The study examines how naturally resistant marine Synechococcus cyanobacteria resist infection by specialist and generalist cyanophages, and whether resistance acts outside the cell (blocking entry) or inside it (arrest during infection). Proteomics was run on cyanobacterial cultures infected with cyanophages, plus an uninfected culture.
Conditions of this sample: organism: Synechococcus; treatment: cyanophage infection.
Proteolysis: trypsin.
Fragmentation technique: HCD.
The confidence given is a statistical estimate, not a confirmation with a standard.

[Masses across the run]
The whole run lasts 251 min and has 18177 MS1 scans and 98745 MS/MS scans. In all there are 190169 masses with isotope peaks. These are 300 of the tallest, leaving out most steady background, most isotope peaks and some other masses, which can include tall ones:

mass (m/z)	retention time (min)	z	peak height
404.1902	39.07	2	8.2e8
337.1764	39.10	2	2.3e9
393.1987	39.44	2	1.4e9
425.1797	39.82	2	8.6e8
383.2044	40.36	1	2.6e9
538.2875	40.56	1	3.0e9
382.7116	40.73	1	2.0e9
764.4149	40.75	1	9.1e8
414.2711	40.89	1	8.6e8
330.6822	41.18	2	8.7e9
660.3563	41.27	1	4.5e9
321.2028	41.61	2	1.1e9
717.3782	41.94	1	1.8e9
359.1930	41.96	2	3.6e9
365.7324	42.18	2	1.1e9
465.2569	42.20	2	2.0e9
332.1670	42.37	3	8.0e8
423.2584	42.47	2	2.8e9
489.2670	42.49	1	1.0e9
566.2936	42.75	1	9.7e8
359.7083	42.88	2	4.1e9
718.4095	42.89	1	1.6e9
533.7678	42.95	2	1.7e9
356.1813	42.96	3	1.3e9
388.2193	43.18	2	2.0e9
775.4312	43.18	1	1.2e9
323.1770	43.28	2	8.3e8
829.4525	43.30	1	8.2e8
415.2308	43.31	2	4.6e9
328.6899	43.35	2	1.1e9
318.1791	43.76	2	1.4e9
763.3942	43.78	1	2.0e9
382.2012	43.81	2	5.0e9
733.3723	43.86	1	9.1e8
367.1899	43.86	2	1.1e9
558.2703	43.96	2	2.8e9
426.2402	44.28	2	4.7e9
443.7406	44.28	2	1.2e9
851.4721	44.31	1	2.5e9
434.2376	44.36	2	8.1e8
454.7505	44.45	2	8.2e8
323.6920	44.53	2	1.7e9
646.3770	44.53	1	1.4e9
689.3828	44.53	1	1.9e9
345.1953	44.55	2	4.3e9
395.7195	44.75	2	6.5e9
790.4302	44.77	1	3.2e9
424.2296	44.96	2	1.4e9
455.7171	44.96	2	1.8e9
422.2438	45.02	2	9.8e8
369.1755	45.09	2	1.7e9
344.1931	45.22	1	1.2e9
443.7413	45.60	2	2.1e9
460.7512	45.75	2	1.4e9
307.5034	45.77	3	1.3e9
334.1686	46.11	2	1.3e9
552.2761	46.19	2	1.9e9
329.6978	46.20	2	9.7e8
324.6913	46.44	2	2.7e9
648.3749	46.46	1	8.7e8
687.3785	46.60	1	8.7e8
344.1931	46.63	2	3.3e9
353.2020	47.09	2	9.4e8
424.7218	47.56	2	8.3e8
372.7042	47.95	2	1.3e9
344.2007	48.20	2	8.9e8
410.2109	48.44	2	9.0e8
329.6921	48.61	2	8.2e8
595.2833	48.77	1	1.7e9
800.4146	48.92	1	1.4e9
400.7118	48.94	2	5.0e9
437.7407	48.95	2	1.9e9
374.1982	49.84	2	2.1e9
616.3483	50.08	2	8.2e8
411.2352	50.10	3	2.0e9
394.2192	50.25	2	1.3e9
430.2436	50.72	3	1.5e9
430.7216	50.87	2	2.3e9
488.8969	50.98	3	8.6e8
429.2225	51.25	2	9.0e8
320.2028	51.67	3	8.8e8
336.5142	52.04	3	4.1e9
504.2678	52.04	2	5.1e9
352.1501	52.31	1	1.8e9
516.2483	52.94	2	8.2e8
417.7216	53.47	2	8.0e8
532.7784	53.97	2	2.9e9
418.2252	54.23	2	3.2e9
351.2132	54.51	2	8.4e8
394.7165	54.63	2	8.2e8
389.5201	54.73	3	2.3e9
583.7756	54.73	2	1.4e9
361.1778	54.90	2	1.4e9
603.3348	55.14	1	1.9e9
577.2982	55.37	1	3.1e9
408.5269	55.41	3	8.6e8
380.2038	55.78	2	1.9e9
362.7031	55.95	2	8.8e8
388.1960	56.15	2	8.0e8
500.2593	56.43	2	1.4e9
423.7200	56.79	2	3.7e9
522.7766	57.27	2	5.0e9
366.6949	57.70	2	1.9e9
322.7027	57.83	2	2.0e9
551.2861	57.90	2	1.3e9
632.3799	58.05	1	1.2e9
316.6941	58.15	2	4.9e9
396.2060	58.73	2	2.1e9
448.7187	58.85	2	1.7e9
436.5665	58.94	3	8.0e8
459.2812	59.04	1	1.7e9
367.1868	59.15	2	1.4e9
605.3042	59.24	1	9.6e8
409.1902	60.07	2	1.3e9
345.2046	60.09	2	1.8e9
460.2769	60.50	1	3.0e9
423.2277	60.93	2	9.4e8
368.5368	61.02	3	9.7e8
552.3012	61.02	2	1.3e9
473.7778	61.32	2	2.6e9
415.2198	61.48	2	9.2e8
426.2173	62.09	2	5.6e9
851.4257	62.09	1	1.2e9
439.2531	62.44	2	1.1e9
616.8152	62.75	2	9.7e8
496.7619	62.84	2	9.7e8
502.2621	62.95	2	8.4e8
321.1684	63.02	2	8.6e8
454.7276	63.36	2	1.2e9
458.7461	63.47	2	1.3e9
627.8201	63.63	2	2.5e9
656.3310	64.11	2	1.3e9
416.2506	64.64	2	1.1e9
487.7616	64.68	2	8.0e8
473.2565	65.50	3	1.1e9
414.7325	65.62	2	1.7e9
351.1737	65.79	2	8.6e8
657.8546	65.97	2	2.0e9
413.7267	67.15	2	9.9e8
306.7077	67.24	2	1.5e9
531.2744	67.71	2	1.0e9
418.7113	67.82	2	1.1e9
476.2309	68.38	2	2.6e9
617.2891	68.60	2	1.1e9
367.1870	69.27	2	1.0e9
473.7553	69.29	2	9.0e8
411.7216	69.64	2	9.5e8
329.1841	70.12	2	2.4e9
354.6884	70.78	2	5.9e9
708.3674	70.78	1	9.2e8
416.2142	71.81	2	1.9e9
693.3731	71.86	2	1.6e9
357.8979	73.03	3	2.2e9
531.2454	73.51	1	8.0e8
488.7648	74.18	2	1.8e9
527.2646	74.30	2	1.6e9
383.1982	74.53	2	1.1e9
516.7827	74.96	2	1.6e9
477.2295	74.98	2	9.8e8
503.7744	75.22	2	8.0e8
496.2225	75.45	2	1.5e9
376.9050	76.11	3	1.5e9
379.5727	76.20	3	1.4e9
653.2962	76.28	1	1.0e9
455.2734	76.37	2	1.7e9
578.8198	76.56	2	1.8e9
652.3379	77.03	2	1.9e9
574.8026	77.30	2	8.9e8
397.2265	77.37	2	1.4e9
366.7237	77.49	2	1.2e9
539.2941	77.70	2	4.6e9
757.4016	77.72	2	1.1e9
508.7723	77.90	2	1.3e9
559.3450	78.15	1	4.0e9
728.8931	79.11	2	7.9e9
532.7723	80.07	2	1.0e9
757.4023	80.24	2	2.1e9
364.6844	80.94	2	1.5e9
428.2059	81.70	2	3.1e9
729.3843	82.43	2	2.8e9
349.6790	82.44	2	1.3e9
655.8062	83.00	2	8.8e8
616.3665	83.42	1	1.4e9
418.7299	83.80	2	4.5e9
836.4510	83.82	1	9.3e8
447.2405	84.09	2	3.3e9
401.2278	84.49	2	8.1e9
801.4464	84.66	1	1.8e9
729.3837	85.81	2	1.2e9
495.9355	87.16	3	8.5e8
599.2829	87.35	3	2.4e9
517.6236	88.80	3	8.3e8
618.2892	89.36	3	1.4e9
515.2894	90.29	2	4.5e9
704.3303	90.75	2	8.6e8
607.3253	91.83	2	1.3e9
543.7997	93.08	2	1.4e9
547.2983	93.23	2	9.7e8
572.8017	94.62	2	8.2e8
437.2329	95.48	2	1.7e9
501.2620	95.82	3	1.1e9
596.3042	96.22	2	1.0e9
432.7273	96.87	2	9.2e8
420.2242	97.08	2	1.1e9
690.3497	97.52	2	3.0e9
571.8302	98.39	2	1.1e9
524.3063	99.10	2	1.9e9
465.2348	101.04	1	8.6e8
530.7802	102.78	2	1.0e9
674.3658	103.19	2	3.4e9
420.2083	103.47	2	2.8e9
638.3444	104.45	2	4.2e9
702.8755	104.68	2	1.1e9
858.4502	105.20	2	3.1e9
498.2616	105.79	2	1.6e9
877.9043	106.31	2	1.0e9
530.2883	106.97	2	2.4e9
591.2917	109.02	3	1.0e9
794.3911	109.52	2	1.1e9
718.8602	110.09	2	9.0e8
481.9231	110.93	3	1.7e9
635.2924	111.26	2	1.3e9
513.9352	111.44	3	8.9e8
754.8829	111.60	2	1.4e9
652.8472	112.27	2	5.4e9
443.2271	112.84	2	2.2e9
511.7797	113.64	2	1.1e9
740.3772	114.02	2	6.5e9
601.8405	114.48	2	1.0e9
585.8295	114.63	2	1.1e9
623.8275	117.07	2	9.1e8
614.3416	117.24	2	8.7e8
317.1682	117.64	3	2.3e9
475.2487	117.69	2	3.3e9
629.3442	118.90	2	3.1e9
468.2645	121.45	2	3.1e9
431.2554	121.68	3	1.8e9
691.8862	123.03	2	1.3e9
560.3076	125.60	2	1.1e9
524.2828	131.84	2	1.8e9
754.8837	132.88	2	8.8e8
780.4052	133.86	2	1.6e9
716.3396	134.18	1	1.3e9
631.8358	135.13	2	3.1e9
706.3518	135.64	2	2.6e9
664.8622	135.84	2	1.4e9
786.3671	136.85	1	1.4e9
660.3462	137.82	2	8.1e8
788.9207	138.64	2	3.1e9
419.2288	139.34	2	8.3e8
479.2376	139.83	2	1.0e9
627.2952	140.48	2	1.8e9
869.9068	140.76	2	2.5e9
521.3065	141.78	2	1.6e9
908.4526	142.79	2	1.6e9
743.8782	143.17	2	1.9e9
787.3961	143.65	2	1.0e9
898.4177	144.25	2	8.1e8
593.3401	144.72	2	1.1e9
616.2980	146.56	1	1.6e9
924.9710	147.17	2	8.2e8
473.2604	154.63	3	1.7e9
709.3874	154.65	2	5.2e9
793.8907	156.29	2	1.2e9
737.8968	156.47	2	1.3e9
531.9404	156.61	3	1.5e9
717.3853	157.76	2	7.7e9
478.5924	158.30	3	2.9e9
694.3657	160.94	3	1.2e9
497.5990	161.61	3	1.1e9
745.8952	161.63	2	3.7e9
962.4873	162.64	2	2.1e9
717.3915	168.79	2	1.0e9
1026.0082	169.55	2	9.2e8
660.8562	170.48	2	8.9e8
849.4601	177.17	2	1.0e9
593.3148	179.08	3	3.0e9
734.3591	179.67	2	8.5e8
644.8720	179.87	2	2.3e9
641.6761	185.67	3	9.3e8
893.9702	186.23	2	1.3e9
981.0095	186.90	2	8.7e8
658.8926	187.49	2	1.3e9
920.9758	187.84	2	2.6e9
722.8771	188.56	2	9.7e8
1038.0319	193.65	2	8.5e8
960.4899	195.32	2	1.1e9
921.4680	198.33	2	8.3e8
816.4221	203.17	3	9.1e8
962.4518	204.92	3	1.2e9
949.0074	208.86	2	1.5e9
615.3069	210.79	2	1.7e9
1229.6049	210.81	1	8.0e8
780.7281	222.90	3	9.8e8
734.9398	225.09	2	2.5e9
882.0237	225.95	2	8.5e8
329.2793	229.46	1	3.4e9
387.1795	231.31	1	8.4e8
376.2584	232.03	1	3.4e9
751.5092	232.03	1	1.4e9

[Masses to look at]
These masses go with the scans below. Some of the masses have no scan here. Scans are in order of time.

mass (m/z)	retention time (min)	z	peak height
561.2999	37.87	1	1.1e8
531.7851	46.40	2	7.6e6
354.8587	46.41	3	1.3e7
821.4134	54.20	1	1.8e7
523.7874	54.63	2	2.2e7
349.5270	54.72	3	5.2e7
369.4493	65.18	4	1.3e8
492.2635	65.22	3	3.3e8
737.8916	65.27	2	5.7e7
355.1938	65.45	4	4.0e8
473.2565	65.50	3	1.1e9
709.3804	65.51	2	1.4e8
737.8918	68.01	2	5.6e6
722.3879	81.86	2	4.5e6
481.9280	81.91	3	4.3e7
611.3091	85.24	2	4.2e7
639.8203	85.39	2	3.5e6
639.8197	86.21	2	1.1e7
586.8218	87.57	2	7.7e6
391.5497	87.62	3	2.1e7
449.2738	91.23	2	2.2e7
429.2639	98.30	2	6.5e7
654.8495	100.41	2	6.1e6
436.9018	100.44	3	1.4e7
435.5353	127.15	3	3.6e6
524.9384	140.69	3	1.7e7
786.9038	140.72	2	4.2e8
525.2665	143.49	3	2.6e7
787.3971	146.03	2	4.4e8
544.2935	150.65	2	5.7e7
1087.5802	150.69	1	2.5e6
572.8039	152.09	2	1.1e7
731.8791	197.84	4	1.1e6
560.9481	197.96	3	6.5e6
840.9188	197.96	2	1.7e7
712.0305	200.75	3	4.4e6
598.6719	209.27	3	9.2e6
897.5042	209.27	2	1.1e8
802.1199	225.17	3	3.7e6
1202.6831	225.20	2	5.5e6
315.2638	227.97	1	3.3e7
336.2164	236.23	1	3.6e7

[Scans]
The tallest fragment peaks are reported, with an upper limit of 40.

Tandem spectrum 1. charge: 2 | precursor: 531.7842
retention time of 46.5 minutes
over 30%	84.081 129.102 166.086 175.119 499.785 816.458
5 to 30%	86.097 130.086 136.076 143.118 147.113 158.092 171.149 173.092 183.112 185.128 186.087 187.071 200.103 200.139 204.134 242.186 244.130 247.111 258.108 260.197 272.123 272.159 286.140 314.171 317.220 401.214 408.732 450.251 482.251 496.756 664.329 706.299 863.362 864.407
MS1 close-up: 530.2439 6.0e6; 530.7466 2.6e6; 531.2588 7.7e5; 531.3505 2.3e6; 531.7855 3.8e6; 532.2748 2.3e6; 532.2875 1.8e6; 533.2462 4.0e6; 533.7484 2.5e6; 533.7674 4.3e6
Possible peptides: {"VM[Oxidation]SSLKPER": "99%"}
Annotated peaks: 175.119 -> y1, 401.214 -> y3, 816.458 -> y7, 408.732 -> y7++, 482.251 -> y8++, 247.111 -> b2, 158.092 -> y1-NH3, 450.251 -> y8-CH4SO++, 183.112 -> b2-CH4SO, 499.785 -> prec-CH4SO++, 84.081 -> K-NH3 immonium, 86.097 -> L/I immonium

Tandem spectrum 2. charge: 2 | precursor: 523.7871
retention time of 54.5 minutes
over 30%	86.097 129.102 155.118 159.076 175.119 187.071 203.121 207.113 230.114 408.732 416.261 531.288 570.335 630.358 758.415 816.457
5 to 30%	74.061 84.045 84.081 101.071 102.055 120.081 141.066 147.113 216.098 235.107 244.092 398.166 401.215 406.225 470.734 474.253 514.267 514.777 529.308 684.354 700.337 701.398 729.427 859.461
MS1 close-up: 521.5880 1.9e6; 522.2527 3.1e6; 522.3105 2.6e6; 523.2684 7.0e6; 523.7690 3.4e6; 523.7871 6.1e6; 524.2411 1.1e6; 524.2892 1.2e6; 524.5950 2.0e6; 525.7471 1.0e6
Compared with scan 1, this peptide measures about 15.99 Da lighter. The peaks in common include that scan's y1, y3, y7 and y7++. Moved by the same mass, divided by the ion's charge: that scan's y8++ to 474.253.
Possible peptides: {"VMSSLKPER": "99%"}
Annotated peaks: 175.119 -> y1, 401.215 -> y3, 529.308 -> y4, 729.427 -> y6, 816.457 -> y7, 408.732 -> y7++, 474.253 -> y8++, 203.121 -> a2, 514.777 -> prec-H2O++, 84.045 -> E-H2O immonium, 84.081 -> K-NH3 immonium, 86.097 -> L/I immonium, 102.055 -> E immonium

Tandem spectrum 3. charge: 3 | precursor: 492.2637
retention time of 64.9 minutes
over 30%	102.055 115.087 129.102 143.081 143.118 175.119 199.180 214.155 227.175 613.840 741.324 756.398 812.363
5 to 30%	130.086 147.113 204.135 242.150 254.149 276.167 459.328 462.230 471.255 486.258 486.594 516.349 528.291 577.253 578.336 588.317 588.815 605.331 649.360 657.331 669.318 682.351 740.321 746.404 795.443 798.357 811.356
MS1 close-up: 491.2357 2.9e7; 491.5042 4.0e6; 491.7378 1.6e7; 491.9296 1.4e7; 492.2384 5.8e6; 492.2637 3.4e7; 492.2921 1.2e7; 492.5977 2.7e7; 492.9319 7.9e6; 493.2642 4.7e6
Possible peptides: {"EGISKD[Carbamidomethyl]EAEALKK": "15%", "EGISK[Carbamidomethyl]DEAEALKK": "15%"}
Positional isomers that this scan does not fully resolve.
Annotated peaks for the leading candidate: 147.113 -> y1, 459.328 -> y4, 588.317 -> y10++, 129.102 -> y1-H2O, 130.086 -> y1-NH3, 669.318 -> b6-H2O, 798.357 -> b7-H2O, 102.055 -> a1, 486.258 -> prec-H2O+++, 486.594 -> prec-NH3+++, 588.815 -> y10++ M+1

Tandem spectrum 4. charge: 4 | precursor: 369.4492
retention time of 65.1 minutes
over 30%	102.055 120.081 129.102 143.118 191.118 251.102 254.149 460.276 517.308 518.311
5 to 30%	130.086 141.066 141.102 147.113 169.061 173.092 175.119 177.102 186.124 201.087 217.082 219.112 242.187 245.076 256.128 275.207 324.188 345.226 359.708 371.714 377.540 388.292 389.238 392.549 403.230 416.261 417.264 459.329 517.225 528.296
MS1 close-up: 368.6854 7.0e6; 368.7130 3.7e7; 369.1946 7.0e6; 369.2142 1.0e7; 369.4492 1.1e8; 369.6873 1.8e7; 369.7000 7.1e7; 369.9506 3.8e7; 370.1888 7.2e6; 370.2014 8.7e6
Possible peptides: {"[Carbamidomethyl]-EGISKDEAEALKK": "10%", "EGISK[Carbamidomethyl]DEAEALKK": "5%", "EGISKDEAE[Carbamidomethyl]ALKK": "5%", "EGISKD[Carbamidomethyl]EAEALKK": "5%"}
Positional isomers that this scan does not fully resolve.
Annotated peaks for the leading candidate: 147.113 -> y1, 275.207 -> y2, 388.292 -> y3, 459.329 -> y4, 129.102 -> y1-H2O, 130.086 -> y1-NH3, 102.055 -> E immonium

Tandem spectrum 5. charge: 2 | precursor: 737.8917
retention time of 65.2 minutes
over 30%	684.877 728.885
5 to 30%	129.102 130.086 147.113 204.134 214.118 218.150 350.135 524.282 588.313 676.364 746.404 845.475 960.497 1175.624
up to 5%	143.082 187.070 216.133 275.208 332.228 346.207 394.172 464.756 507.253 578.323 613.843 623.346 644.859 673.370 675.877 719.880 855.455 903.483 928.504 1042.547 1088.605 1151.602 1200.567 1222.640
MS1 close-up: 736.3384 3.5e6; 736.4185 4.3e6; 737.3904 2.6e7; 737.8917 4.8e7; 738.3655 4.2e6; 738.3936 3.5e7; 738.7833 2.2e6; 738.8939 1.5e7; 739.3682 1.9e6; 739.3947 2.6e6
Possible peptides: {"EGISKDE[Carbamidomethyl]AEALKK": "35%", "EGISKDEAE[Carbamidomethyl]ALKK": "30%", "EGISKDEAEALK[Carbamidomethyl]K": "5%"}
Positional isomers that this scan does not fully resolve.
Annotated peaks for the leading candidate: 147.113 -> y1, 275.208 -> y2, 845.475 -> y7, 960.497 -> y8, 1088.605 -> y9, 1175.624 -> y10, 588.313 -> y10++, 644.859 -> y11++, 673.370 -> y12++, 187.070 -> b2, 1200.567 -> b11, 129.102 -> y1-H2O, 130.086 -> y1-NH3, 728.885 -> prec-H2O++

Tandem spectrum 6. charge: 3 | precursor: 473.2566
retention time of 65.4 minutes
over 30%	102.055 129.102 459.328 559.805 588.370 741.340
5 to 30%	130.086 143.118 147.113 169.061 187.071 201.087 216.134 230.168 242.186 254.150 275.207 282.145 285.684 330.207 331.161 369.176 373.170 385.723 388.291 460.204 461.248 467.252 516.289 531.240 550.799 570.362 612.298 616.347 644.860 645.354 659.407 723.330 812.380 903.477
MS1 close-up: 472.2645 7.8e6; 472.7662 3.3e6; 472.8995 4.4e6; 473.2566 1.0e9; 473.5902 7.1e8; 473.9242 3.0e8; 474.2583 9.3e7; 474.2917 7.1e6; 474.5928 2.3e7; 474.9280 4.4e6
Possible peptides: {"EGISKDEAEALKK": "99%"}
Annotated peaks: 147.113 -> y1, 275.207 -> y2, 388.291 -> y3, 459.328 -> y4, 230.168 -> y4++, 588.370 -> y5, 659.407 -> y6, 330.207 -> y6++, 903.477 -> y8, 516.289 -> y9++, 559.805 -> y10++, 616.347 -> y11++, 644.860 -> y12++, 187.071 -> b2, 129.102 -> y1-H2O, 130.086 -> y1-NH3, 570.362 -> y5-H2O, 285.684 -> y5-H2O++, 385.723 -> y7-H2O++, 550.799 -> y10-H2O++, 169.061 -> b2-H2O, 282.145 -> b3-H2O, 369.176 -> b4-H2O, 612.298 -> b6-H2O, 741.340 -> b7-H2O, 812.380 -> b8-H2O, 102.055 -> a1, 467.252 -> prec-H2O+++, 201.087 -> internal EA, 216.134 -> internal SK, 242.186 -> internal LK, 331.161 -> internal SKD, 373.170 -> internal KDE, 460.204 -> internal SKDE

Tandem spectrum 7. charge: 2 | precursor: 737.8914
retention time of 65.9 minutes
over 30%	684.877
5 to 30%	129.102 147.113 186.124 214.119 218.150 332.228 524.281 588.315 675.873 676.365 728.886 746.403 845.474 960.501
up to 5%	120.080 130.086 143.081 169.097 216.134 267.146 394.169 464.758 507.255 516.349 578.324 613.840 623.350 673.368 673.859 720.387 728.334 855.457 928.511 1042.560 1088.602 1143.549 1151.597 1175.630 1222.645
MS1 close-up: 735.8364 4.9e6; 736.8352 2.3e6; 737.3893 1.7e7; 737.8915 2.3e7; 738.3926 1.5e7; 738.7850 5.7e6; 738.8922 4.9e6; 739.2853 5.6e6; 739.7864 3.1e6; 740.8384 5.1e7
Against scan 6, the neutral mass is about 57.02 Da heavier. The peaks in common include that scan's y1. Moved by the same mass, divided by the ion's charge: scan 6's y2 to 332.228, y4 to 516.349, y8 to 960.501, y10++ to 588.315, y12++ to 673.368.
Possible peptides: {"EGISKDEAEALK[Carbamidomethyl]K": "90%"}
Annotated peaks: 147.113 -> y1, 332.228 -> y2, 516.349 -> y4, 845.474 -> y7, 960.501 -> y8, 1088.602 -> y9, 1175.630 -> y10, 588.315 -> y10++, 673.368 -> y12++, 1143.549 -> b11, 129.102 -> y1-H2O, 130.086 -> y1-NH3, 728.886 -> prec-H2O++

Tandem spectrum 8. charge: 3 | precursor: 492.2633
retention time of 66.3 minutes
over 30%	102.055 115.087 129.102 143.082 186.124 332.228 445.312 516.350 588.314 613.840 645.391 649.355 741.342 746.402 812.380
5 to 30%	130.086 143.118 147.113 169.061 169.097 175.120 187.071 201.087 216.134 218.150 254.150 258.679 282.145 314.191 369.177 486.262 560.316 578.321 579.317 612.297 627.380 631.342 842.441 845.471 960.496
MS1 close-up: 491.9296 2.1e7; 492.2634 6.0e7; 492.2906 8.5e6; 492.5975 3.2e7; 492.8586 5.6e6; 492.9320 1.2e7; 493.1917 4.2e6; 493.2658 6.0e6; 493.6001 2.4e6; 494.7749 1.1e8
Same neutral mass as scan 7, at another charge and at about the same time. Recurring here: scan 7's y1, y2, y4, y7, y8 and y10++.
Possible peptides: {"EGISKDEAEALK[Carbamidomethyl]K": "90%"}
Annotated peaks: 147.113 -> y1, 332.228 -> y2, 445.312 -> y3, 516.350 -> y4, 258.679 -> y4++, 645.391 -> y5, 845.471 -> y7, 960.496 -> y8, 588.314 -> y10++, 187.071 -> b2, 129.102 -> y1-H2O, 130.086 -> y1-NH3, 627.380 -> y5-H2O, 314.191 -> y5-H2O++, 169.061 -> b2-H2O, 282.145 -> b3-H2O, 369.177 -> b4-H2O, 612.297 -> b6-H2O, 741.342 -> b7-H2O, 812.380 -> b8-H2O, 102.055 -> a1, 486.262 -> prec-H2O+++, 201.087 -> internal EA, 216.134 -> internal SK

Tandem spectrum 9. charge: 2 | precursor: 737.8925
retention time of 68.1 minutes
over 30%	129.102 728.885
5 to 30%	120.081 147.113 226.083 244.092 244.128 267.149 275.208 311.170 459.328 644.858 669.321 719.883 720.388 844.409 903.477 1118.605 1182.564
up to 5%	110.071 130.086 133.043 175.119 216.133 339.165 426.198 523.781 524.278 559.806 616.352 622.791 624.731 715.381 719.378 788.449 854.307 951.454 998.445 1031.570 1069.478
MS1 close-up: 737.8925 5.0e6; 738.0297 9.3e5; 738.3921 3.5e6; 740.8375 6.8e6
Relative to scan 6, this peptide measures about 57.02 Da heavier. Recurring here: scan 6's y1, y2, y4, y8, y10++, y11++ and y12++. Shifted by that mass: scan 6's b2 to 244.092.
Possible peptides: {"E[Carbamidomethyl]GISKDEAEALKK": "55%", "[Carbamidomethyl]-EGISKDEAEALKK": "30%"}
Positional isomers that this scan does not fully resolve.
Annotated peaks for the leading candidate: 147.113 -> y1, 275.208 -> y2, 459.328 -> y4, 788.449 -> y7, 903.477 -> y8, 1031.570 -> y9, 1118.605 -> y10, 559.806 -> y10++, 616.352 -> y11++, 644.858 -> y12++, 244.092 -> b2, 129.102 -> y1-H2O, 130.086 -> y1-NH3, 226.083 -> b2-H2O, 339.165 -> b3-H2O, 426.198 -> b4-H2O, 669.321 -> b6-H2O, 998.445 -> b9-H2O, 1069.478 -> b10-H2O, 1182.564 -> b11-H2O, 728.885 -> prec-H2O++, 216.133 -> internal SK, 244.128 -> internal KD

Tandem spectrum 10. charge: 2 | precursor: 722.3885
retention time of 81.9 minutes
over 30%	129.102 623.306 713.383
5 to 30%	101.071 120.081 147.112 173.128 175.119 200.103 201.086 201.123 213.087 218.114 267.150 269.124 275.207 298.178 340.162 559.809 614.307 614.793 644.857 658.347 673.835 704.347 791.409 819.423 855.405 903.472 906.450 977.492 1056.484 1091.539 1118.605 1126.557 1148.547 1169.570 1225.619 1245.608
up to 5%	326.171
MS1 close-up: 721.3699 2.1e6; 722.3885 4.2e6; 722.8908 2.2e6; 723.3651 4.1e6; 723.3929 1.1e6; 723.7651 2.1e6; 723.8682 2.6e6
Against scan 6, this peptide measures about 26.01 Da heavier. Recurring here: scan 6's y1, y2, y8, y10++ and y12++. Shifted by that mass: that scan's b2 to 213.087.
Possible peptides: {"[Delta:H(2)C(2)]-EGISKDEAEALKK": "80%"}
Annotated peaks: 147.112 -> y1, 275.207 -> y2, 903.472 -> y8, 1118.605 -> y10, 559.809 -> y10++, 644.857 -> y12++, 213.087 -> b2, 326.171 -> b3, 1056.484 -> b10, 1169.570 -> b11, 129.102 -> y1-H2O, 298.178 -> a3, 713.383 -> prec-H2O++

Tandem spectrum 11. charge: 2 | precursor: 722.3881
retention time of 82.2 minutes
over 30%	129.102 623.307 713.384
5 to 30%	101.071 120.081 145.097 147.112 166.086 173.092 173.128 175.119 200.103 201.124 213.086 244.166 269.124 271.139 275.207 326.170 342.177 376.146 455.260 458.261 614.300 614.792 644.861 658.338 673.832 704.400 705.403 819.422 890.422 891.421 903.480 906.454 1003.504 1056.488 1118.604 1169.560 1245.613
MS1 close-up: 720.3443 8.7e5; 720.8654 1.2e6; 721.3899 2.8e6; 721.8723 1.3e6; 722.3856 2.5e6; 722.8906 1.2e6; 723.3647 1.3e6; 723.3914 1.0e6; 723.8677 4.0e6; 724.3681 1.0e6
Relative to scan 6, the neutral mass is about 26.01 Da heavier. Shared peaks include that scan's y1, y2, y8 and y12++. Moved by the same mass: scan 6's b2 to 213.086.
Possible peptides: {"[Delta:H(2)C(2)]-EGISKDEAEALKK": "80%"}
Annotated peaks: 147.112 -> y1, 275.207 -> y2, 903.480 -> y8, 1118.604 -> y10, 644.861 -> y12++, 213.086 -> b2, 326.170 -> b3, 1056.488 -> b10, 1169.560 -> b11, 129.102 -> y1-H2O, 713.384 -> prec-H2O++

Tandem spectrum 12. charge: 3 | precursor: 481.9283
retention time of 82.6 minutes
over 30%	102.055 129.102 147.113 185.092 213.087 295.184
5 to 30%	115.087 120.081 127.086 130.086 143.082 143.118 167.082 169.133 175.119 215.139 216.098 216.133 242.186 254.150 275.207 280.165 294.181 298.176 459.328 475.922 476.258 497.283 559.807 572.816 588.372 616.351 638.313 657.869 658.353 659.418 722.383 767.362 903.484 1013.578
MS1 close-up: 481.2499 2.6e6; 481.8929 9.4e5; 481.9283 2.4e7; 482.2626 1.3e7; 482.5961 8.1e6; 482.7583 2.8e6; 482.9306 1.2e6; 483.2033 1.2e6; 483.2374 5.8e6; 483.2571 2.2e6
Against scan 6, this peptide measures about 26.02 Da heavier. Shared peaks include that scan's y1, y2, y4, y5, y6, y8, y10++ and y11++. Moved by the same mass: scan 6's b2 to 213.087.
Possible peptides: {"[Delta:H(2)C(2)]-EGISKDEAEALKK": "80%"}
Annotated peaks: 147.113 -> y1, 275.207 -> y2, 459.328 -> y4, 588.372 -> y5, 659.418 -> y6, 903.484 -> y8, 559.807 -> y10++, 616.351 -> y11++, 213.087 -> b2, 129.102 -> y1-H2O, 130.086 -> y1-NH3, 1013.578 -> y9-H2O, 638.313 -> b6-H2O, 767.362 -> b7-H2O, 185.092 -> a2, 298.176 -> a3, 475.922 -> prec-H2O+++, 476.258 -> prec-NH3+++, 722.383 -> prec++, 216.133 -> internal SK, 242.186 -> internal LK, 102.055 -> E immonium

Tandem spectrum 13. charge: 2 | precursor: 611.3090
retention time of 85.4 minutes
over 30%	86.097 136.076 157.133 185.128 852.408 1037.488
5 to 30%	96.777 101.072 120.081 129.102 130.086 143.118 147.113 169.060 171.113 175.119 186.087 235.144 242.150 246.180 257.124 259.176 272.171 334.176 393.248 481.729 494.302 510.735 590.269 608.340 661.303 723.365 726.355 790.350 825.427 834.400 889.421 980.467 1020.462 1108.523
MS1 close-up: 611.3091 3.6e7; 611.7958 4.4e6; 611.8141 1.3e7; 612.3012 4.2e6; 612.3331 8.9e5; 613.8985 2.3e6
Possible peptides: {"LAGQEDNTFVK": "99%"}
Annotated peaks: 147.113 -> y1, 246.180 -> y2, 393.248 -> y3, 494.302 -> y4, 608.340 -> y5, 723.365 -> y6, 852.408 -> y7, 980.467 -> y8, 1037.488 -> y9, 1108.523 -> y10, 185.128 -> b2, 242.150 -> b3, 129.102 -> y1-H2O, 130.086 -> y1-NH3, 834.400 -> y7-H2O, 481.729 -> y8-H2O++, 1020.462 -> y9-NH3, 510.735 -> y9-NH3++, 157.133 -> a2, 186.087 -> internal GQ, 257.124 -> internal AGQ, 86.097 -> L/I immonium, 101.072 -> Q immonium, 120.081 -> F immonium
Looks chimeric with: GLYVEAM[Oxidation]GNPR [z=2] - 171.113 -> b2, 175.119 -> y1, 272.171 -> y2, 334.176 -> b3, 590.269 -> y5, 661.303 -> y6, 790.350 -> y7, 889.421 -> y8

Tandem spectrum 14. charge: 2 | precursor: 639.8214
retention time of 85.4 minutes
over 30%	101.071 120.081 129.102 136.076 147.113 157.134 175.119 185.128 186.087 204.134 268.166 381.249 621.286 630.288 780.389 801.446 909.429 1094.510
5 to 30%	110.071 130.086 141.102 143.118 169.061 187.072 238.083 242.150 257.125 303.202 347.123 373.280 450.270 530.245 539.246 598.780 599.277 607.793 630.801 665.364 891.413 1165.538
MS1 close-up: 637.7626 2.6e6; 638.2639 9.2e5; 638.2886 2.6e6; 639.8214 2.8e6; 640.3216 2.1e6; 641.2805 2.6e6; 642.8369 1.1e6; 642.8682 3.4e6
Possible peptides: not identified

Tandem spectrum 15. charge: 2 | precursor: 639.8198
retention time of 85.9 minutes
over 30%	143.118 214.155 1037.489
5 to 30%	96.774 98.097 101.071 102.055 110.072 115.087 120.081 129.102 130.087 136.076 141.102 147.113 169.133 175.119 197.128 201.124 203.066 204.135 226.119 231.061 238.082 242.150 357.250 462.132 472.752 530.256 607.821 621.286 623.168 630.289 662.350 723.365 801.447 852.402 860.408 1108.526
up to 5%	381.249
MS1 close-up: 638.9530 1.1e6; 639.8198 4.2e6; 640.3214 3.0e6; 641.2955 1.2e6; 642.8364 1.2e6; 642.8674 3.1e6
Relative to scan 13, the neutral mass is about 57.02 Da heavier. Shared peaks include that scan's y1, y6, y7, y9 and y10. Moved by the same mass: that scan's b2 to 242.150.
Possible peptides: {"[Carbamidomethyl]-LAGQEDNTFVK": "75%"}
Annotated peaks: 147.113 -> y1, 723.365 -> y6, 852.402 -> y7, 1037.489 -> y9, 1108.526 -> y10, 242.150 -> b2, 129.102 -> y1-H2O, 130.087 -> y1-NH3, 143.118 -> a1, 214.155 -> a2, 101.071 -> Q immonium, 102.055 -> E immonium, 120.081 -> F immonium

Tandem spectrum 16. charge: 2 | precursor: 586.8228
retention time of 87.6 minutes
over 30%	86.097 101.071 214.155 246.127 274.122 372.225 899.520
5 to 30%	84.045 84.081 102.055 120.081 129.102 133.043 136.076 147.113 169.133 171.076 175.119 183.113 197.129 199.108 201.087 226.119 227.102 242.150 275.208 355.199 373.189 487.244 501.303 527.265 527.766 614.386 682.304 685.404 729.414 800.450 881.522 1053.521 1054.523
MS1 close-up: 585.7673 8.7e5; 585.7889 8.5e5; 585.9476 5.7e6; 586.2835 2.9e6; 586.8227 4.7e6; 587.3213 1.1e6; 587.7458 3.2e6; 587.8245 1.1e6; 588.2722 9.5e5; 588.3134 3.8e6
Possible peptides: {"C[Carbamidomethyl]IVADLPEKK": "99%"}
Annotated peaks: 147.113 -> y1, 275.208 -> y2, 501.303 -> y4, 614.386 -> y5, 729.414 -> y6, 800.450 -> y7, 899.520 -> y8, 274.122 -> b2, 373.189 -> b3, 129.102 -> y1-H2O, 133.043 -> a1, 246.127 -> a2, 199.108 -> internal PE-CO, 227.102 -> internal PE, 355.199 -> internal PEK, 84.045 -> E-H2O immonium, 84.081 -> K-NH3 immonium, 86.097 -> L/I immonium, 102.055 -> E immonium

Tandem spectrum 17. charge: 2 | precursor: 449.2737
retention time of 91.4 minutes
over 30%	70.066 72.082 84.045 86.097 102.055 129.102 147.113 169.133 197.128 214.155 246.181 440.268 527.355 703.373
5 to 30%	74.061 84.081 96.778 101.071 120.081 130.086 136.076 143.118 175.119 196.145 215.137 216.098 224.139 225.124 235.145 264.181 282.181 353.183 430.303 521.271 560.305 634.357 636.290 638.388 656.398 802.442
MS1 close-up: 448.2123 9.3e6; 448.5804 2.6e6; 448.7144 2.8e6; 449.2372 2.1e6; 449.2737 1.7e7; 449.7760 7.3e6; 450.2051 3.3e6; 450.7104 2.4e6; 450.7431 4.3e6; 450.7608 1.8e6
Possible peptides: {"QLEPALVK": "99%"}
Annotated peaks: 147.113 -> y1, 246.181 -> y2, 430.303 -> y4, 527.355 -> y5, 264.181 -> y5++, 656.398 -> y6, 129.102 -> y1-H2O, 130.086 -> y1-NH3, 638.388 -> y6-H2O, 224.139 -> b2-H2O, 225.124 -> b2-NH3, 353.183 -> b3-H2O, 521.271 -> b5-H2O, 634.357 -> b6-H2O, 101.071 -> a1, 214.155 -> a2, 440.268 -> prec-H2O++, 282.181 -> internal PAL, 70.066 -> P immonium, 72.082 -> V immonium, 84.045 -> E-H2O immonium, 84.081 -> K-NH3 immonium, 86.097 -> L/I immonium, 102.055 -> E immonium

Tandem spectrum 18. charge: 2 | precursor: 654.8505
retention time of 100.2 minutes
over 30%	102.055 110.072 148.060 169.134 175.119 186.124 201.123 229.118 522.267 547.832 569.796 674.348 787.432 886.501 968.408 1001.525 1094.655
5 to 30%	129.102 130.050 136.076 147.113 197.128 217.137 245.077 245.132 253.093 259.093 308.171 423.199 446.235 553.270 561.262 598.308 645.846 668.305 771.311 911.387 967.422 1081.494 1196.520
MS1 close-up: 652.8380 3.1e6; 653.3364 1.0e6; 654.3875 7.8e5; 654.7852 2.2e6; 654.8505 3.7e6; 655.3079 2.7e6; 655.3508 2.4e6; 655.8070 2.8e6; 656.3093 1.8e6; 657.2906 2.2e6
Possible peptides: {"LGHDVLIDEAAR": "99%"}
Annotated peaks: 175.119 -> y1, 446.235 -> y4, 561.262 -> y5, 674.348 -> y6, 787.432 -> y7, 886.501 -> y8, 1001.525 -> y9, 569.796 -> y10++, 598.308 -> y11++, 308.171 -> b3, 423.199 -> b4, 522.267 -> b5, 645.846 -> prec-H2O++, 102.055 -> E immonium, 110.072 -> H immonium

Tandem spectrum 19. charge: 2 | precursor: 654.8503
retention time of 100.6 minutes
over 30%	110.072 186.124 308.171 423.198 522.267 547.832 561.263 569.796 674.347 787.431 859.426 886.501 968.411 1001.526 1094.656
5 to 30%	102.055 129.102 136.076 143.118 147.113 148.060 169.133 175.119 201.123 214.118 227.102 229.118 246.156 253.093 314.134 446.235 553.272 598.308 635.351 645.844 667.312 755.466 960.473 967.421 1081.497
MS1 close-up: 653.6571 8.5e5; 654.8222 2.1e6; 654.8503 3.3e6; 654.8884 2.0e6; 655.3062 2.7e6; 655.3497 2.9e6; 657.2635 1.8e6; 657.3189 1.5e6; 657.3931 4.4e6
Same precursor as scan 18 and at about the same time. The peaks in common include that scan's y4, y5, y6, y7, y8, y9, y10++ and y11++.
Possible peptides: {"LGHDVLIDEAAR": "99%"}
Annotated peaks: 175.119 -> y1, 246.156 -> y2, 446.235 -> y4, 561.263 -> y5, 674.347 -> y6, 787.431 -> y7, 886.501 -> y8, 1001.526 -> y9, 569.796 -> y10++, 598.308 -> y11++, 308.171 -> b3, 423.198 -> b4, 522.267 -> b5, 635.351 -> b6, 143.118 -> a2, 645.844 -> prec-H2O++, 201.123 -> internal ID-CO, 229.118 -> internal ID, 253.093 -> internal HD, 102.055 -> E immonium, 110.072 -> H immonium

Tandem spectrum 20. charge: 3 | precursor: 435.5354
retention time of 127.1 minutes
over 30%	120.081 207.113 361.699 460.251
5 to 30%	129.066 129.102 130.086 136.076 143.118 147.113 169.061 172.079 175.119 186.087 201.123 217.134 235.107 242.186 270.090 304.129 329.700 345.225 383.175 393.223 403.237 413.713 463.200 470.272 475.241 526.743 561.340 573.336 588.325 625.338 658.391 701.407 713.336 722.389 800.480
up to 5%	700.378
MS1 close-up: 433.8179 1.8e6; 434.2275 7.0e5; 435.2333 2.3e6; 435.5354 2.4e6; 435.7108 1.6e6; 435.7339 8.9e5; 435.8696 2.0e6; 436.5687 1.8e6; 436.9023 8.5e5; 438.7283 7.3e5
Possible peptides: {"SFEDLGEH[Carbamidomethyl]WK": "30%", "SFEDLGE[Carbamidomethyl]HWK": "10%"}
Positional isomers that this scan does not fully resolve.
Annotated peaks for the leading candidate: 147.113 -> y1, 713.336 -> y5, 413.713 -> y6++, 235.107 -> b2, 129.102 -> y1-H2O, 130.086 -> y1-NH3, 526.743 -> y8-H2O++, 207.113 -> a2, 120.081 -> F immonium

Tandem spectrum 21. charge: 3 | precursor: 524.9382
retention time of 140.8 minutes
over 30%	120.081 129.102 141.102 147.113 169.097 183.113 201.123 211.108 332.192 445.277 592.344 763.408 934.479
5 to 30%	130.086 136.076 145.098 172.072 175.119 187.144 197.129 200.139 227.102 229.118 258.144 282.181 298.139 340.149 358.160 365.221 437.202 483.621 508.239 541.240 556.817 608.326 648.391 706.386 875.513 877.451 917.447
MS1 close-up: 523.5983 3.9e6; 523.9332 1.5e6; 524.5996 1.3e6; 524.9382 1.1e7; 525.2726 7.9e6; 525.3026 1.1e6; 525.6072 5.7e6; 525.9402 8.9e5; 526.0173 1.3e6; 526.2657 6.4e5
Possible peptides: {"EVEPALGNGNFLGQK": "99%"}
Annotated peaks: 147.113 -> y1, 332.192 -> y3, 445.277 -> y4, 592.344 -> y5, 706.386 -> y6, 763.408 -> y7, 877.451 -> y8, 934.479 -> y9, 608.326 -> y12++, 229.118 -> b2, 358.160 -> b3, 129.102 -> y1-H2O, 130.086 -> y1-NH3, 258.144 -> y2-NH3, 917.447 -> y9-NH3, 211.108 -> b2-H2O, 340.149 -> b3-H2O, 437.202 -> b4-H2O, 508.239 -> b5-H2O, 201.123 -> a2, 141.102 -> internal PA-CO, 169.097 -> internal PA, 172.072 -> internal GN, 227.102 -> internal EP, 282.181 -> internal PAL, 298.139 -> internal EPA, 120.081 -> F immonium

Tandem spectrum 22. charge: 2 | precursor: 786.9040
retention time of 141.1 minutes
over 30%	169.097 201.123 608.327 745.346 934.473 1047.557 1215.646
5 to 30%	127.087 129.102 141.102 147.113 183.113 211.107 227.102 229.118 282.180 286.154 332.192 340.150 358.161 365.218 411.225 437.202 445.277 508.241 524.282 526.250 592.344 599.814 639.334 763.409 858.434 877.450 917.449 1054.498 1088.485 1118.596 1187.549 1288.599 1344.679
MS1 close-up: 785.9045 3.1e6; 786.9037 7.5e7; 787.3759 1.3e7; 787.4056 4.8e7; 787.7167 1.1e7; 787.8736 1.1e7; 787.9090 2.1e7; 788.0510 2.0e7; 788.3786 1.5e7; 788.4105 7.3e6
Same neutral mass as scan 21, at another charge and at about the same time. Shared peaks include that scan's y1, y3, y4, y5, y7, y8, y9 and y12++.
Possible peptides: {"EVEPALGNGNFLGQK": "99%"}
Annotated peaks: 147.113 -> y1, 332.192 -> y3, 445.277 -> y4, 592.344 -> y5, 763.409 -> y7, 877.450 -> y8, 934.473 -> y9, 1047.557 -> y10, 524.282 -> y10++, 1118.596 -> y11, 1215.646 -> y12, 608.327 -> y12++, 1344.679 -> y13, 229.118 -> b2, 358.161 -> b3, 526.250 -> b5, 639.334 -> b6, 129.102 -> y1-H2O, 917.449 -> y9-NH3, 599.814 -> y12-NH3++, 211.107 -> b2-H2O, 340.150 -> b3-H2O, 437.202 -> b4-H2O, 508.241 -> b5-H2O, 201.123 -> a2, 141.102 -> internal PA-CO, 169.097 -> internal PA, 227.102 -> internal EP, 282.180 -> internal PAL, 411.225 -> internal EPAL

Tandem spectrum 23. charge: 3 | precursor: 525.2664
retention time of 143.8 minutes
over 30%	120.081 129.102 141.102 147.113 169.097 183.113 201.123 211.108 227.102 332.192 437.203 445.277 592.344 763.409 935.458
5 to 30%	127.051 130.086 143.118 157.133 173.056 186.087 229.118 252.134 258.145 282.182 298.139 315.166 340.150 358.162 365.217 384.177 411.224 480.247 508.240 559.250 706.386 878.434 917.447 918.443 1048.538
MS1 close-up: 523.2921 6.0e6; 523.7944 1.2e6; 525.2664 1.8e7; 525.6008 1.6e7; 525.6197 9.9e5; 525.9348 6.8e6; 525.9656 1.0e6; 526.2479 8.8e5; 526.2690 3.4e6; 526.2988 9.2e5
Relative to scan 22, this peptide measures about 0.98 Da heavier. The peaks in common include scan 22's b2, b3, y1, y3, y4, y5 and y7. Shifted by that mass: that scan's y8 to 878.434, y9 to 935.458, y10 to 1048.538.
Possible peptides: {"EVEPALGN[Deamidated]GNFLGQK": "99%"}
Annotated peaks: 147.113 -> y1, 332.192 -> y3, 445.277 -> y4, 592.344 -> y5, 706.386 -> y6, 763.409 -> y7, 878.434 -> y8, 935.458 -> y9, 1048.538 -> y10, 229.118 -> b2, 358.162 -> b3, 129.102 -> y1-H2O, 130.086 -> y1-NH3, 258.145 -> y2-NH3, 315.166 -> y3-NH3, 211.108 -> b2-H2O, 340.150 -> b3-H2O, 437.203 -> b4-H2O, 508.240 -> b5-H2O, 201.123 -> a2, 141.102 -> internal PA-CO, 169.097 -> internal PA, 173.056 -> internal GN[Deamidated], 186.087 -> internal GQ, 227.102 -> internal EP, 282.182 -> internal PAL, 298.139 -> internal EPA, 411.224 -> internal EPAL, 120.081 -> F immonium

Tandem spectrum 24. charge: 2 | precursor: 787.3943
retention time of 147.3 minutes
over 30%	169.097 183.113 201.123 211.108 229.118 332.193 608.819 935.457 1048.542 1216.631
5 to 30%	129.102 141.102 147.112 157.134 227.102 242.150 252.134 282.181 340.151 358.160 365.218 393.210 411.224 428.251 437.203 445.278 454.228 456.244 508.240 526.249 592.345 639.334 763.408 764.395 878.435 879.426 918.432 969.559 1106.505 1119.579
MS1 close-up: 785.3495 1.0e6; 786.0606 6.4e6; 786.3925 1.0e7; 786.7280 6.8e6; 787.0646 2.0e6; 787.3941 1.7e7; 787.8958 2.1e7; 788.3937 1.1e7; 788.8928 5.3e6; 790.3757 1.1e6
Same neutral mass as scan 23, at another charge, but 3 min later. Shared peaks include scan 23's y1, y3, y4, y5, y7, y8, y9 and y10.
Possible peptides: {"EVEPALGN[Deamidated]GNFLGQK": "60%", "EVEPALGNGN[Deamidated]FLGQK": "35%"}
Positional isomers that this scan does not fully resolve.
Annotated peaks for the leading candidate: 147.112 -> y1, 332.193 -> y3, 445.278 -> y4, 592.345 -> y5, 763.408 -> y7, 878.435 -> y8, 935.457 -> y9, 1048.542 -> y10, 1119.579 -> y11, 1216.631 -> y12, 608.819 -> y12++, 229.118 -> b2, 358.160 -> b3, 526.249 -> b5, 639.334 -> b6, 129.102 -> y1-H2O, 428.251 -> y4-NH3, 918.432 -> y9-NH3, 211.108 -> b2-H2O, 340.151 -> b3-H2O, 437.203 -> b4-H2O, 508.240 -> b5-H2O, 201.123 -> a2, 141.102 -> internal PA-CO, 169.097 -> internal PA, 227.102 -> internal EP, 242.150 -> internal ALG, 282.181 -> internal PAL, 411.224 -> internal EPAL, 454.228 -> internal PALGN[Deamidated]

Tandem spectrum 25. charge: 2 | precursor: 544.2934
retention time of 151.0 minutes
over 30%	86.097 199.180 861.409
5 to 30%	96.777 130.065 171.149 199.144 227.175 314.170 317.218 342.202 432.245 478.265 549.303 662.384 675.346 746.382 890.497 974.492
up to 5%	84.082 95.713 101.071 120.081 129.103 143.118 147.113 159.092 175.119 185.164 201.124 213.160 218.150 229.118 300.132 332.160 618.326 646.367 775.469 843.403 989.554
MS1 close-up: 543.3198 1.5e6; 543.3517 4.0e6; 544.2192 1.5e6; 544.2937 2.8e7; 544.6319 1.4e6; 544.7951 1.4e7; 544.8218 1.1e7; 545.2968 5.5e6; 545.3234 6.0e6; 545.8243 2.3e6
Possible peptides: {"LLDAGWDGLK": "99%"}
Annotated peaks: 147.113 -> y1, 317.218 -> y3, 432.245 -> y4, 618.326 -> y5, 675.346 -> y6, 746.382 -> y7, 861.409 -> y8, 974.492 -> y9, 227.175 -> b2, 342.202 -> b3, 129.103 -> y1-H2O, 843.403 -> y8-H2O, 199.180 -> a2, 201.124 -> internal LD-CO, 229.118 -> internal LD, 84.082 -> K-NH3 immonium, 86.097 -> L/I immonium, 159.092 -> W immonium

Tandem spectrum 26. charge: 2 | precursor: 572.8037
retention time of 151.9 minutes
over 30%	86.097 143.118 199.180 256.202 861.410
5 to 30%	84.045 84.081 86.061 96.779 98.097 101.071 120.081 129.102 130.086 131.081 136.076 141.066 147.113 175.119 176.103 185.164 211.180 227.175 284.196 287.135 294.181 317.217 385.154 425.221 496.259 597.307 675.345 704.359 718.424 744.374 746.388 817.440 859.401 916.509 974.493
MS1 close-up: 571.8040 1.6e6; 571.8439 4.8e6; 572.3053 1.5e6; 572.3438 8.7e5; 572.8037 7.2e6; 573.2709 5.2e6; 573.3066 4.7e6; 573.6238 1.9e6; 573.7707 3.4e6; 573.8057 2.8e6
Against scan 25, the neutral mass is about 57.02 Da heavier. Shared peaks include that scan's y1, y3, y6, y7, y8 and y9. Shifted by that mass: scan 25's b2 to 284.196.
Possible peptides: {"[Carbamidomethyl]-LLDAGWDGLK": "80%"}
Annotated peaks: 147.113 -> y1, 317.217 -> y3, 675.345 -> y6, 746.388 -> y7, 861.410 -> y8, 974.493 -> y9, 284.196 -> b2, 129.102 -> y1-H2O, 130.086 -> y1-NH3, 143.118 -> a1, 256.202 -> a2, 84.081 -> K-NH3 immonium, 86.097 -> L/I immonium

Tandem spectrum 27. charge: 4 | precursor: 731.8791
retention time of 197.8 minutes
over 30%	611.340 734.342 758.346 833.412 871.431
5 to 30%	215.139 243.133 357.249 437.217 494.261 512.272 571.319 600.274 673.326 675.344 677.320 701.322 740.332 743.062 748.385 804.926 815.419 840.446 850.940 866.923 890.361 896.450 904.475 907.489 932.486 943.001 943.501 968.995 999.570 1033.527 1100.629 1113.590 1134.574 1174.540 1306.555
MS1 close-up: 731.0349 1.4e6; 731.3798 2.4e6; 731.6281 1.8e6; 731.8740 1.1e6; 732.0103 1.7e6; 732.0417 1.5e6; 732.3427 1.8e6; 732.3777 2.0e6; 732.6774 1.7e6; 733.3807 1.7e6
Possible peptides: {"LENNPEPMLALAAALHHQGDNSEIPLK as its M+2 isotope": "85%"}
Annotated peaks: 357.249 -> y3, 815.419 -> y15++, 850.940 -> y16++, 907.489 -> y17++, 943.001 -> y18++, 1113.590 -> y21++, 243.133 -> b2, 215.139 -> a2, 943.501 -> y18++ M+1

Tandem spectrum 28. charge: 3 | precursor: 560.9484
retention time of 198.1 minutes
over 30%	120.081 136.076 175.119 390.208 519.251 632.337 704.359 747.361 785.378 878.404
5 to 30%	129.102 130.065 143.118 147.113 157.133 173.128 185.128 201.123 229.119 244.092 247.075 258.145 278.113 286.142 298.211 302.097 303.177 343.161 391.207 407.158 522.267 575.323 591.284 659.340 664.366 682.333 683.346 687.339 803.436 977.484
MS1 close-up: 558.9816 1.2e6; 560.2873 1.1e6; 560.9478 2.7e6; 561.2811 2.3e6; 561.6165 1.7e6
Possible peptides: {"LALYNEVMDLESQR": "99%"}
Annotated peaks: 175.119 -> y1, 303.177 -> y2, 390.208 -> y3, 519.251 -> y4, 632.337 -> y5, 747.361 -> y6, 878.404 -> y7, 977.484 -> y8, 185.128 -> b2, 298.211 -> b3, 575.323 -> b5, 704.359 -> b6, 803.436 -> b7, 687.339 -> b6-NH3, 157.133 -> a2, 201.123 -> internal EV-CO, 229.119 -> internal EV, 244.092 -> internal NE, 247.075 -> internal MD, 278.113 -> internal YN, 343.161 -> internal NEV, 407.158 -> internal YNE, 136.076 -> Y immonium

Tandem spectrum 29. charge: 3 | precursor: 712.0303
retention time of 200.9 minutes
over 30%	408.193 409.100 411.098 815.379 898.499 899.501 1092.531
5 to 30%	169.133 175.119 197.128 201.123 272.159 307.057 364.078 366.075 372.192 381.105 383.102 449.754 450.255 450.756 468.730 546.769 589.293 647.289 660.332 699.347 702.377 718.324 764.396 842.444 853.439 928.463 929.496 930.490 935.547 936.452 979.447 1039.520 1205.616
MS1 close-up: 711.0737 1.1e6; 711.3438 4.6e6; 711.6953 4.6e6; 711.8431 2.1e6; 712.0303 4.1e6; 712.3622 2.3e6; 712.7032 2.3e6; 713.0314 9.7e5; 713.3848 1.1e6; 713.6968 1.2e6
Possible peptides: {"DLLDGHQAELLLPAGWNDR as its M+1 isotope": "90%"}
Annotated peaks: 175.119 -> y1, 647.289 -> y5, 718.324 -> y6, 815.379 -> y7, 408.193 -> y7++, 928.463 -> y8, 979.447 -> b9, 1092.531 -> b10, 546.769 -> b10++, 1205.616 -> b11, 201.123 -> a2

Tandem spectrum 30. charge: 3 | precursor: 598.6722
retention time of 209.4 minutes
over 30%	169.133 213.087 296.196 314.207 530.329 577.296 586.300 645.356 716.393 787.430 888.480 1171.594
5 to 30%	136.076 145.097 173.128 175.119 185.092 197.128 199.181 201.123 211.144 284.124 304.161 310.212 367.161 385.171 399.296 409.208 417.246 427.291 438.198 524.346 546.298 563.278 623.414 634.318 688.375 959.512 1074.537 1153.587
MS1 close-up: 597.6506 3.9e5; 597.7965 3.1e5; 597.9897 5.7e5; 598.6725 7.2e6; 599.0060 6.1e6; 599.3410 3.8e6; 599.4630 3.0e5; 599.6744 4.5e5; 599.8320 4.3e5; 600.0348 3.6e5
Possible peptides: {"LSILPVPDATAADLLER": "99%"}
Annotated peaks: 175.119 -> y1, 304.161 -> y2, 417.246 -> y3, 530.329 -> y4, 645.356 -> y5, 716.393 -> y6, 787.430 -> y7, 888.480 -> y8, 959.512 -> y9, 1074.537 -> y10, 1171.594 -> y11, 586.300 -> y11++, 201.123 -> b2, 314.207 -> b3, 427.291 -> b4, 524.346 -> b5, 623.414 -> b6, 1153.587 -> y11-H2O, 577.296 -> y11-H2O++, 296.196 -> b3-H2O, 173.128 -> a2, 399.296 -> a4, 169.133 -> internal PV-CO, 185.092 -> internal PD-CO, 197.128 -> internal PV, 211.144 -> internal LP, 213.087 -> internal PD, 284.124 -> internal PDA, 310.212 -> internal LPV, 385.171 -> internal PDAT, 409.208 -> internal PVPD

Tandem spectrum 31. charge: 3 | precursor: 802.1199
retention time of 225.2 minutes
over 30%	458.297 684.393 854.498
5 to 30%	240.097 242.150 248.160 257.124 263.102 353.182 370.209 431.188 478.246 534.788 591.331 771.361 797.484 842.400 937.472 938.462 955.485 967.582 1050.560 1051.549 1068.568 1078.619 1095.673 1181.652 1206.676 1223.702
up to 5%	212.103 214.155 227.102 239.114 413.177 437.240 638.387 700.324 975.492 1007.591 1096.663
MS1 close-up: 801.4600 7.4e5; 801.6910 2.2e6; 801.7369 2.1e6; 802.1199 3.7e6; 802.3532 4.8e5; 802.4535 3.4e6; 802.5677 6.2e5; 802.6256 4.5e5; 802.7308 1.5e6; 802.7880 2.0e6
Possible peptides: {"ASANSPTAAALLLQQLGIPEPLTK": "99%"}
Annotated peaks: 248.160 -> y2, 458.297 -> y4, 684.393 -> y6, 797.484 -> y7, 854.498 -> y8, 967.582 -> y9, 1223.702 -> y11, 431.188 -> b5, 700.324 -> b8, 771.361 -> b9, 842.400 -> b10, 955.485 -> b11, 1068.568 -> b12, 1181.652 -> b13, 1078.619 -> y10-NH3, 1206.676 -> y11-NH3, 212.103 -> b3-H2O, 413.177 -> b5-H2O, 937.472 -> b11-H2O, 938.462 -> b11-NH3, 1050.560 -> b12-H2O, 1051.549 -> b12-NH3, 214.155 -> internal LQ-CO, 227.102 -> internal PE, 242.150 -> internal LQ, 257.124 -> internal QQ, 370.209 -> internal LQQ, 437.240 -> internal IPEP

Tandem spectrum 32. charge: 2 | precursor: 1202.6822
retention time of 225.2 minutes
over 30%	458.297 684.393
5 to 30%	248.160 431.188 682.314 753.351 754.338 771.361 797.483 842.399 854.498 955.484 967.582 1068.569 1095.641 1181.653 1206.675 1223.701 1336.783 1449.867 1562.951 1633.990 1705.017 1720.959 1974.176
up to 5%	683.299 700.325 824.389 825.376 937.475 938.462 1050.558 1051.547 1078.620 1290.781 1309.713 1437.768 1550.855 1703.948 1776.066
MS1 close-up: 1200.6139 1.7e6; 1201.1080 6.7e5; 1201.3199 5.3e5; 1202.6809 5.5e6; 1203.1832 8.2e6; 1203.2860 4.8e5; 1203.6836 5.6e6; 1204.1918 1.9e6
Same neutral mass as scan 31, in a different charge state and at about the same time. The peaks in common include that scan's b13, y2, y4, y6, y7, y8, y9 and y11.
Possible peptides: {"ASANSPTAAALLLQQLGIPEPLTK": "99%"}
Annotated peaks: 248.160 -> y2, 458.297 -> y4, 684.393 -> y6, 797.483 -> y7, 854.498 -> y8, 967.582 -> y9, 1095.641 -> y10, 1223.701 -> y11, 1336.783 -> y12, 1449.867 -> y13, 1562.951 -> y14, 1633.990 -> y15, 1705.017 -> y16, 1776.066 -> y17, 1974.176 -> y19, 431.188 -> b5, 700.325 -> b8, 771.361 -> b9, 842.399 -> b10, 955.484 -> b11, 1068.569 -> b12, 1181.653 -> b13, 1309.713 -> b14, 1437.768 -> b15, 1550.855 -> b16, 1720.959 -> b18, 1078.620 -> y10-NH3, 1206.675 -> y11-NH3, 682.314 -> b8-H2O, 683.299 -> b8-NH3, 753.351 -> b9-H2O, 754.338 -> b9-NH3, 824.389 -> b10-H2O, 825.376 -> b10-NH3, 937.475 -> b11-H2O, 938.462 -> b11-NH3, 1050.558 -> b12-H2O, 1051.547 -> b12-NH3

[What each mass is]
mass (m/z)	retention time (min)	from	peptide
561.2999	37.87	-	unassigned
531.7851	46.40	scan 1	VM[Oxidation]SSLKPER
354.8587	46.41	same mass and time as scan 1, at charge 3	VM[Oxidation]SSLKPER
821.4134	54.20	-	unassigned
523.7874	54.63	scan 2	VMSSLKPER
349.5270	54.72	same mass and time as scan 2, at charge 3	VMSSLKPER
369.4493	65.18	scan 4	[Carbamidomethyl]-EGISKDEAEALKK (only a guess)
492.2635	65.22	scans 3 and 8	EGISKDEAEALK[Carbamidomethyl]K
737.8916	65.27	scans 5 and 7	EGISKDEAEALK[Carbamidomethyl]K
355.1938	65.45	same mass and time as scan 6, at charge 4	EGISKDEAEALKK
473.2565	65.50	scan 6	EGISKDEAEALKK
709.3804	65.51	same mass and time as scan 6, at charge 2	EGISKDEAEALKK
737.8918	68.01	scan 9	E[Carbamidomethyl]GISKDEAEALKK (site uncertain)
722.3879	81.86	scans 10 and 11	[Delta:H(2)C(2)]-EGISKDEAEALKK (uncertain)
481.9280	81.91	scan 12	[Delta:H(2)C(2)]-EGISKDEAEALKK (uncertain)
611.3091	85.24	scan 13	LAGQEDNTFVK
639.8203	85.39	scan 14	unassigned
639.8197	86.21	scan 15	[Carbamidomethyl]-LAGQEDNTFVK (uncertain)
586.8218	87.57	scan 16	C[Carbamidomethyl]IVADLPEKK
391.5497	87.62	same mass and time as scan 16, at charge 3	C[Carbamidomethyl]IVADLPEKK
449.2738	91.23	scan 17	QLEPALVK
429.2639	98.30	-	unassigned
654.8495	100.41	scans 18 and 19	LGHDVLIDEAAR
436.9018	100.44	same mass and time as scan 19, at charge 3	LGHDVLIDEAAR
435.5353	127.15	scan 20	SFEDLGEH[Carbamidomethyl]WK (only a guess)
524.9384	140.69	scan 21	EVEPALGNGNFLGQK
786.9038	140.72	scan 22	EVEPALGNGNFLGQK
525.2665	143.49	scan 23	EVEPALGN[Deamidated]GNFLGQK
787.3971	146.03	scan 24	EVEPALGN[Deamidated]GNFLGQK (site uncertain)
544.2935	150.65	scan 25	LLDAGWDGLK
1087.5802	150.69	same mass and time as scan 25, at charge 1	LLDAGWDGLK
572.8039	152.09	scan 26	[Carbamidomethyl]-LLDAGWDGLK (uncertain)
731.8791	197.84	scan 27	LENNPEPMLALAAALHHQGDNSEIPLK as its M+2 isotope
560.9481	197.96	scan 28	LALYNEVMDLESQR
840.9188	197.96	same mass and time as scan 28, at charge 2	LALYNEVMDLESQR
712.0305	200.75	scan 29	DLLDGHQAELLLPAGWNDR as its M+1 isotope
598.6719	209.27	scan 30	LSILPVPDATAADLLER
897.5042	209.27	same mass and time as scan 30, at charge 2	LSILPVPDATAADLLER
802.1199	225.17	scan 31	ASANSPTAAALLLQQLGIPEPLTK
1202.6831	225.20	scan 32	ASANSPTAAALLLQQLGIPEPLTK
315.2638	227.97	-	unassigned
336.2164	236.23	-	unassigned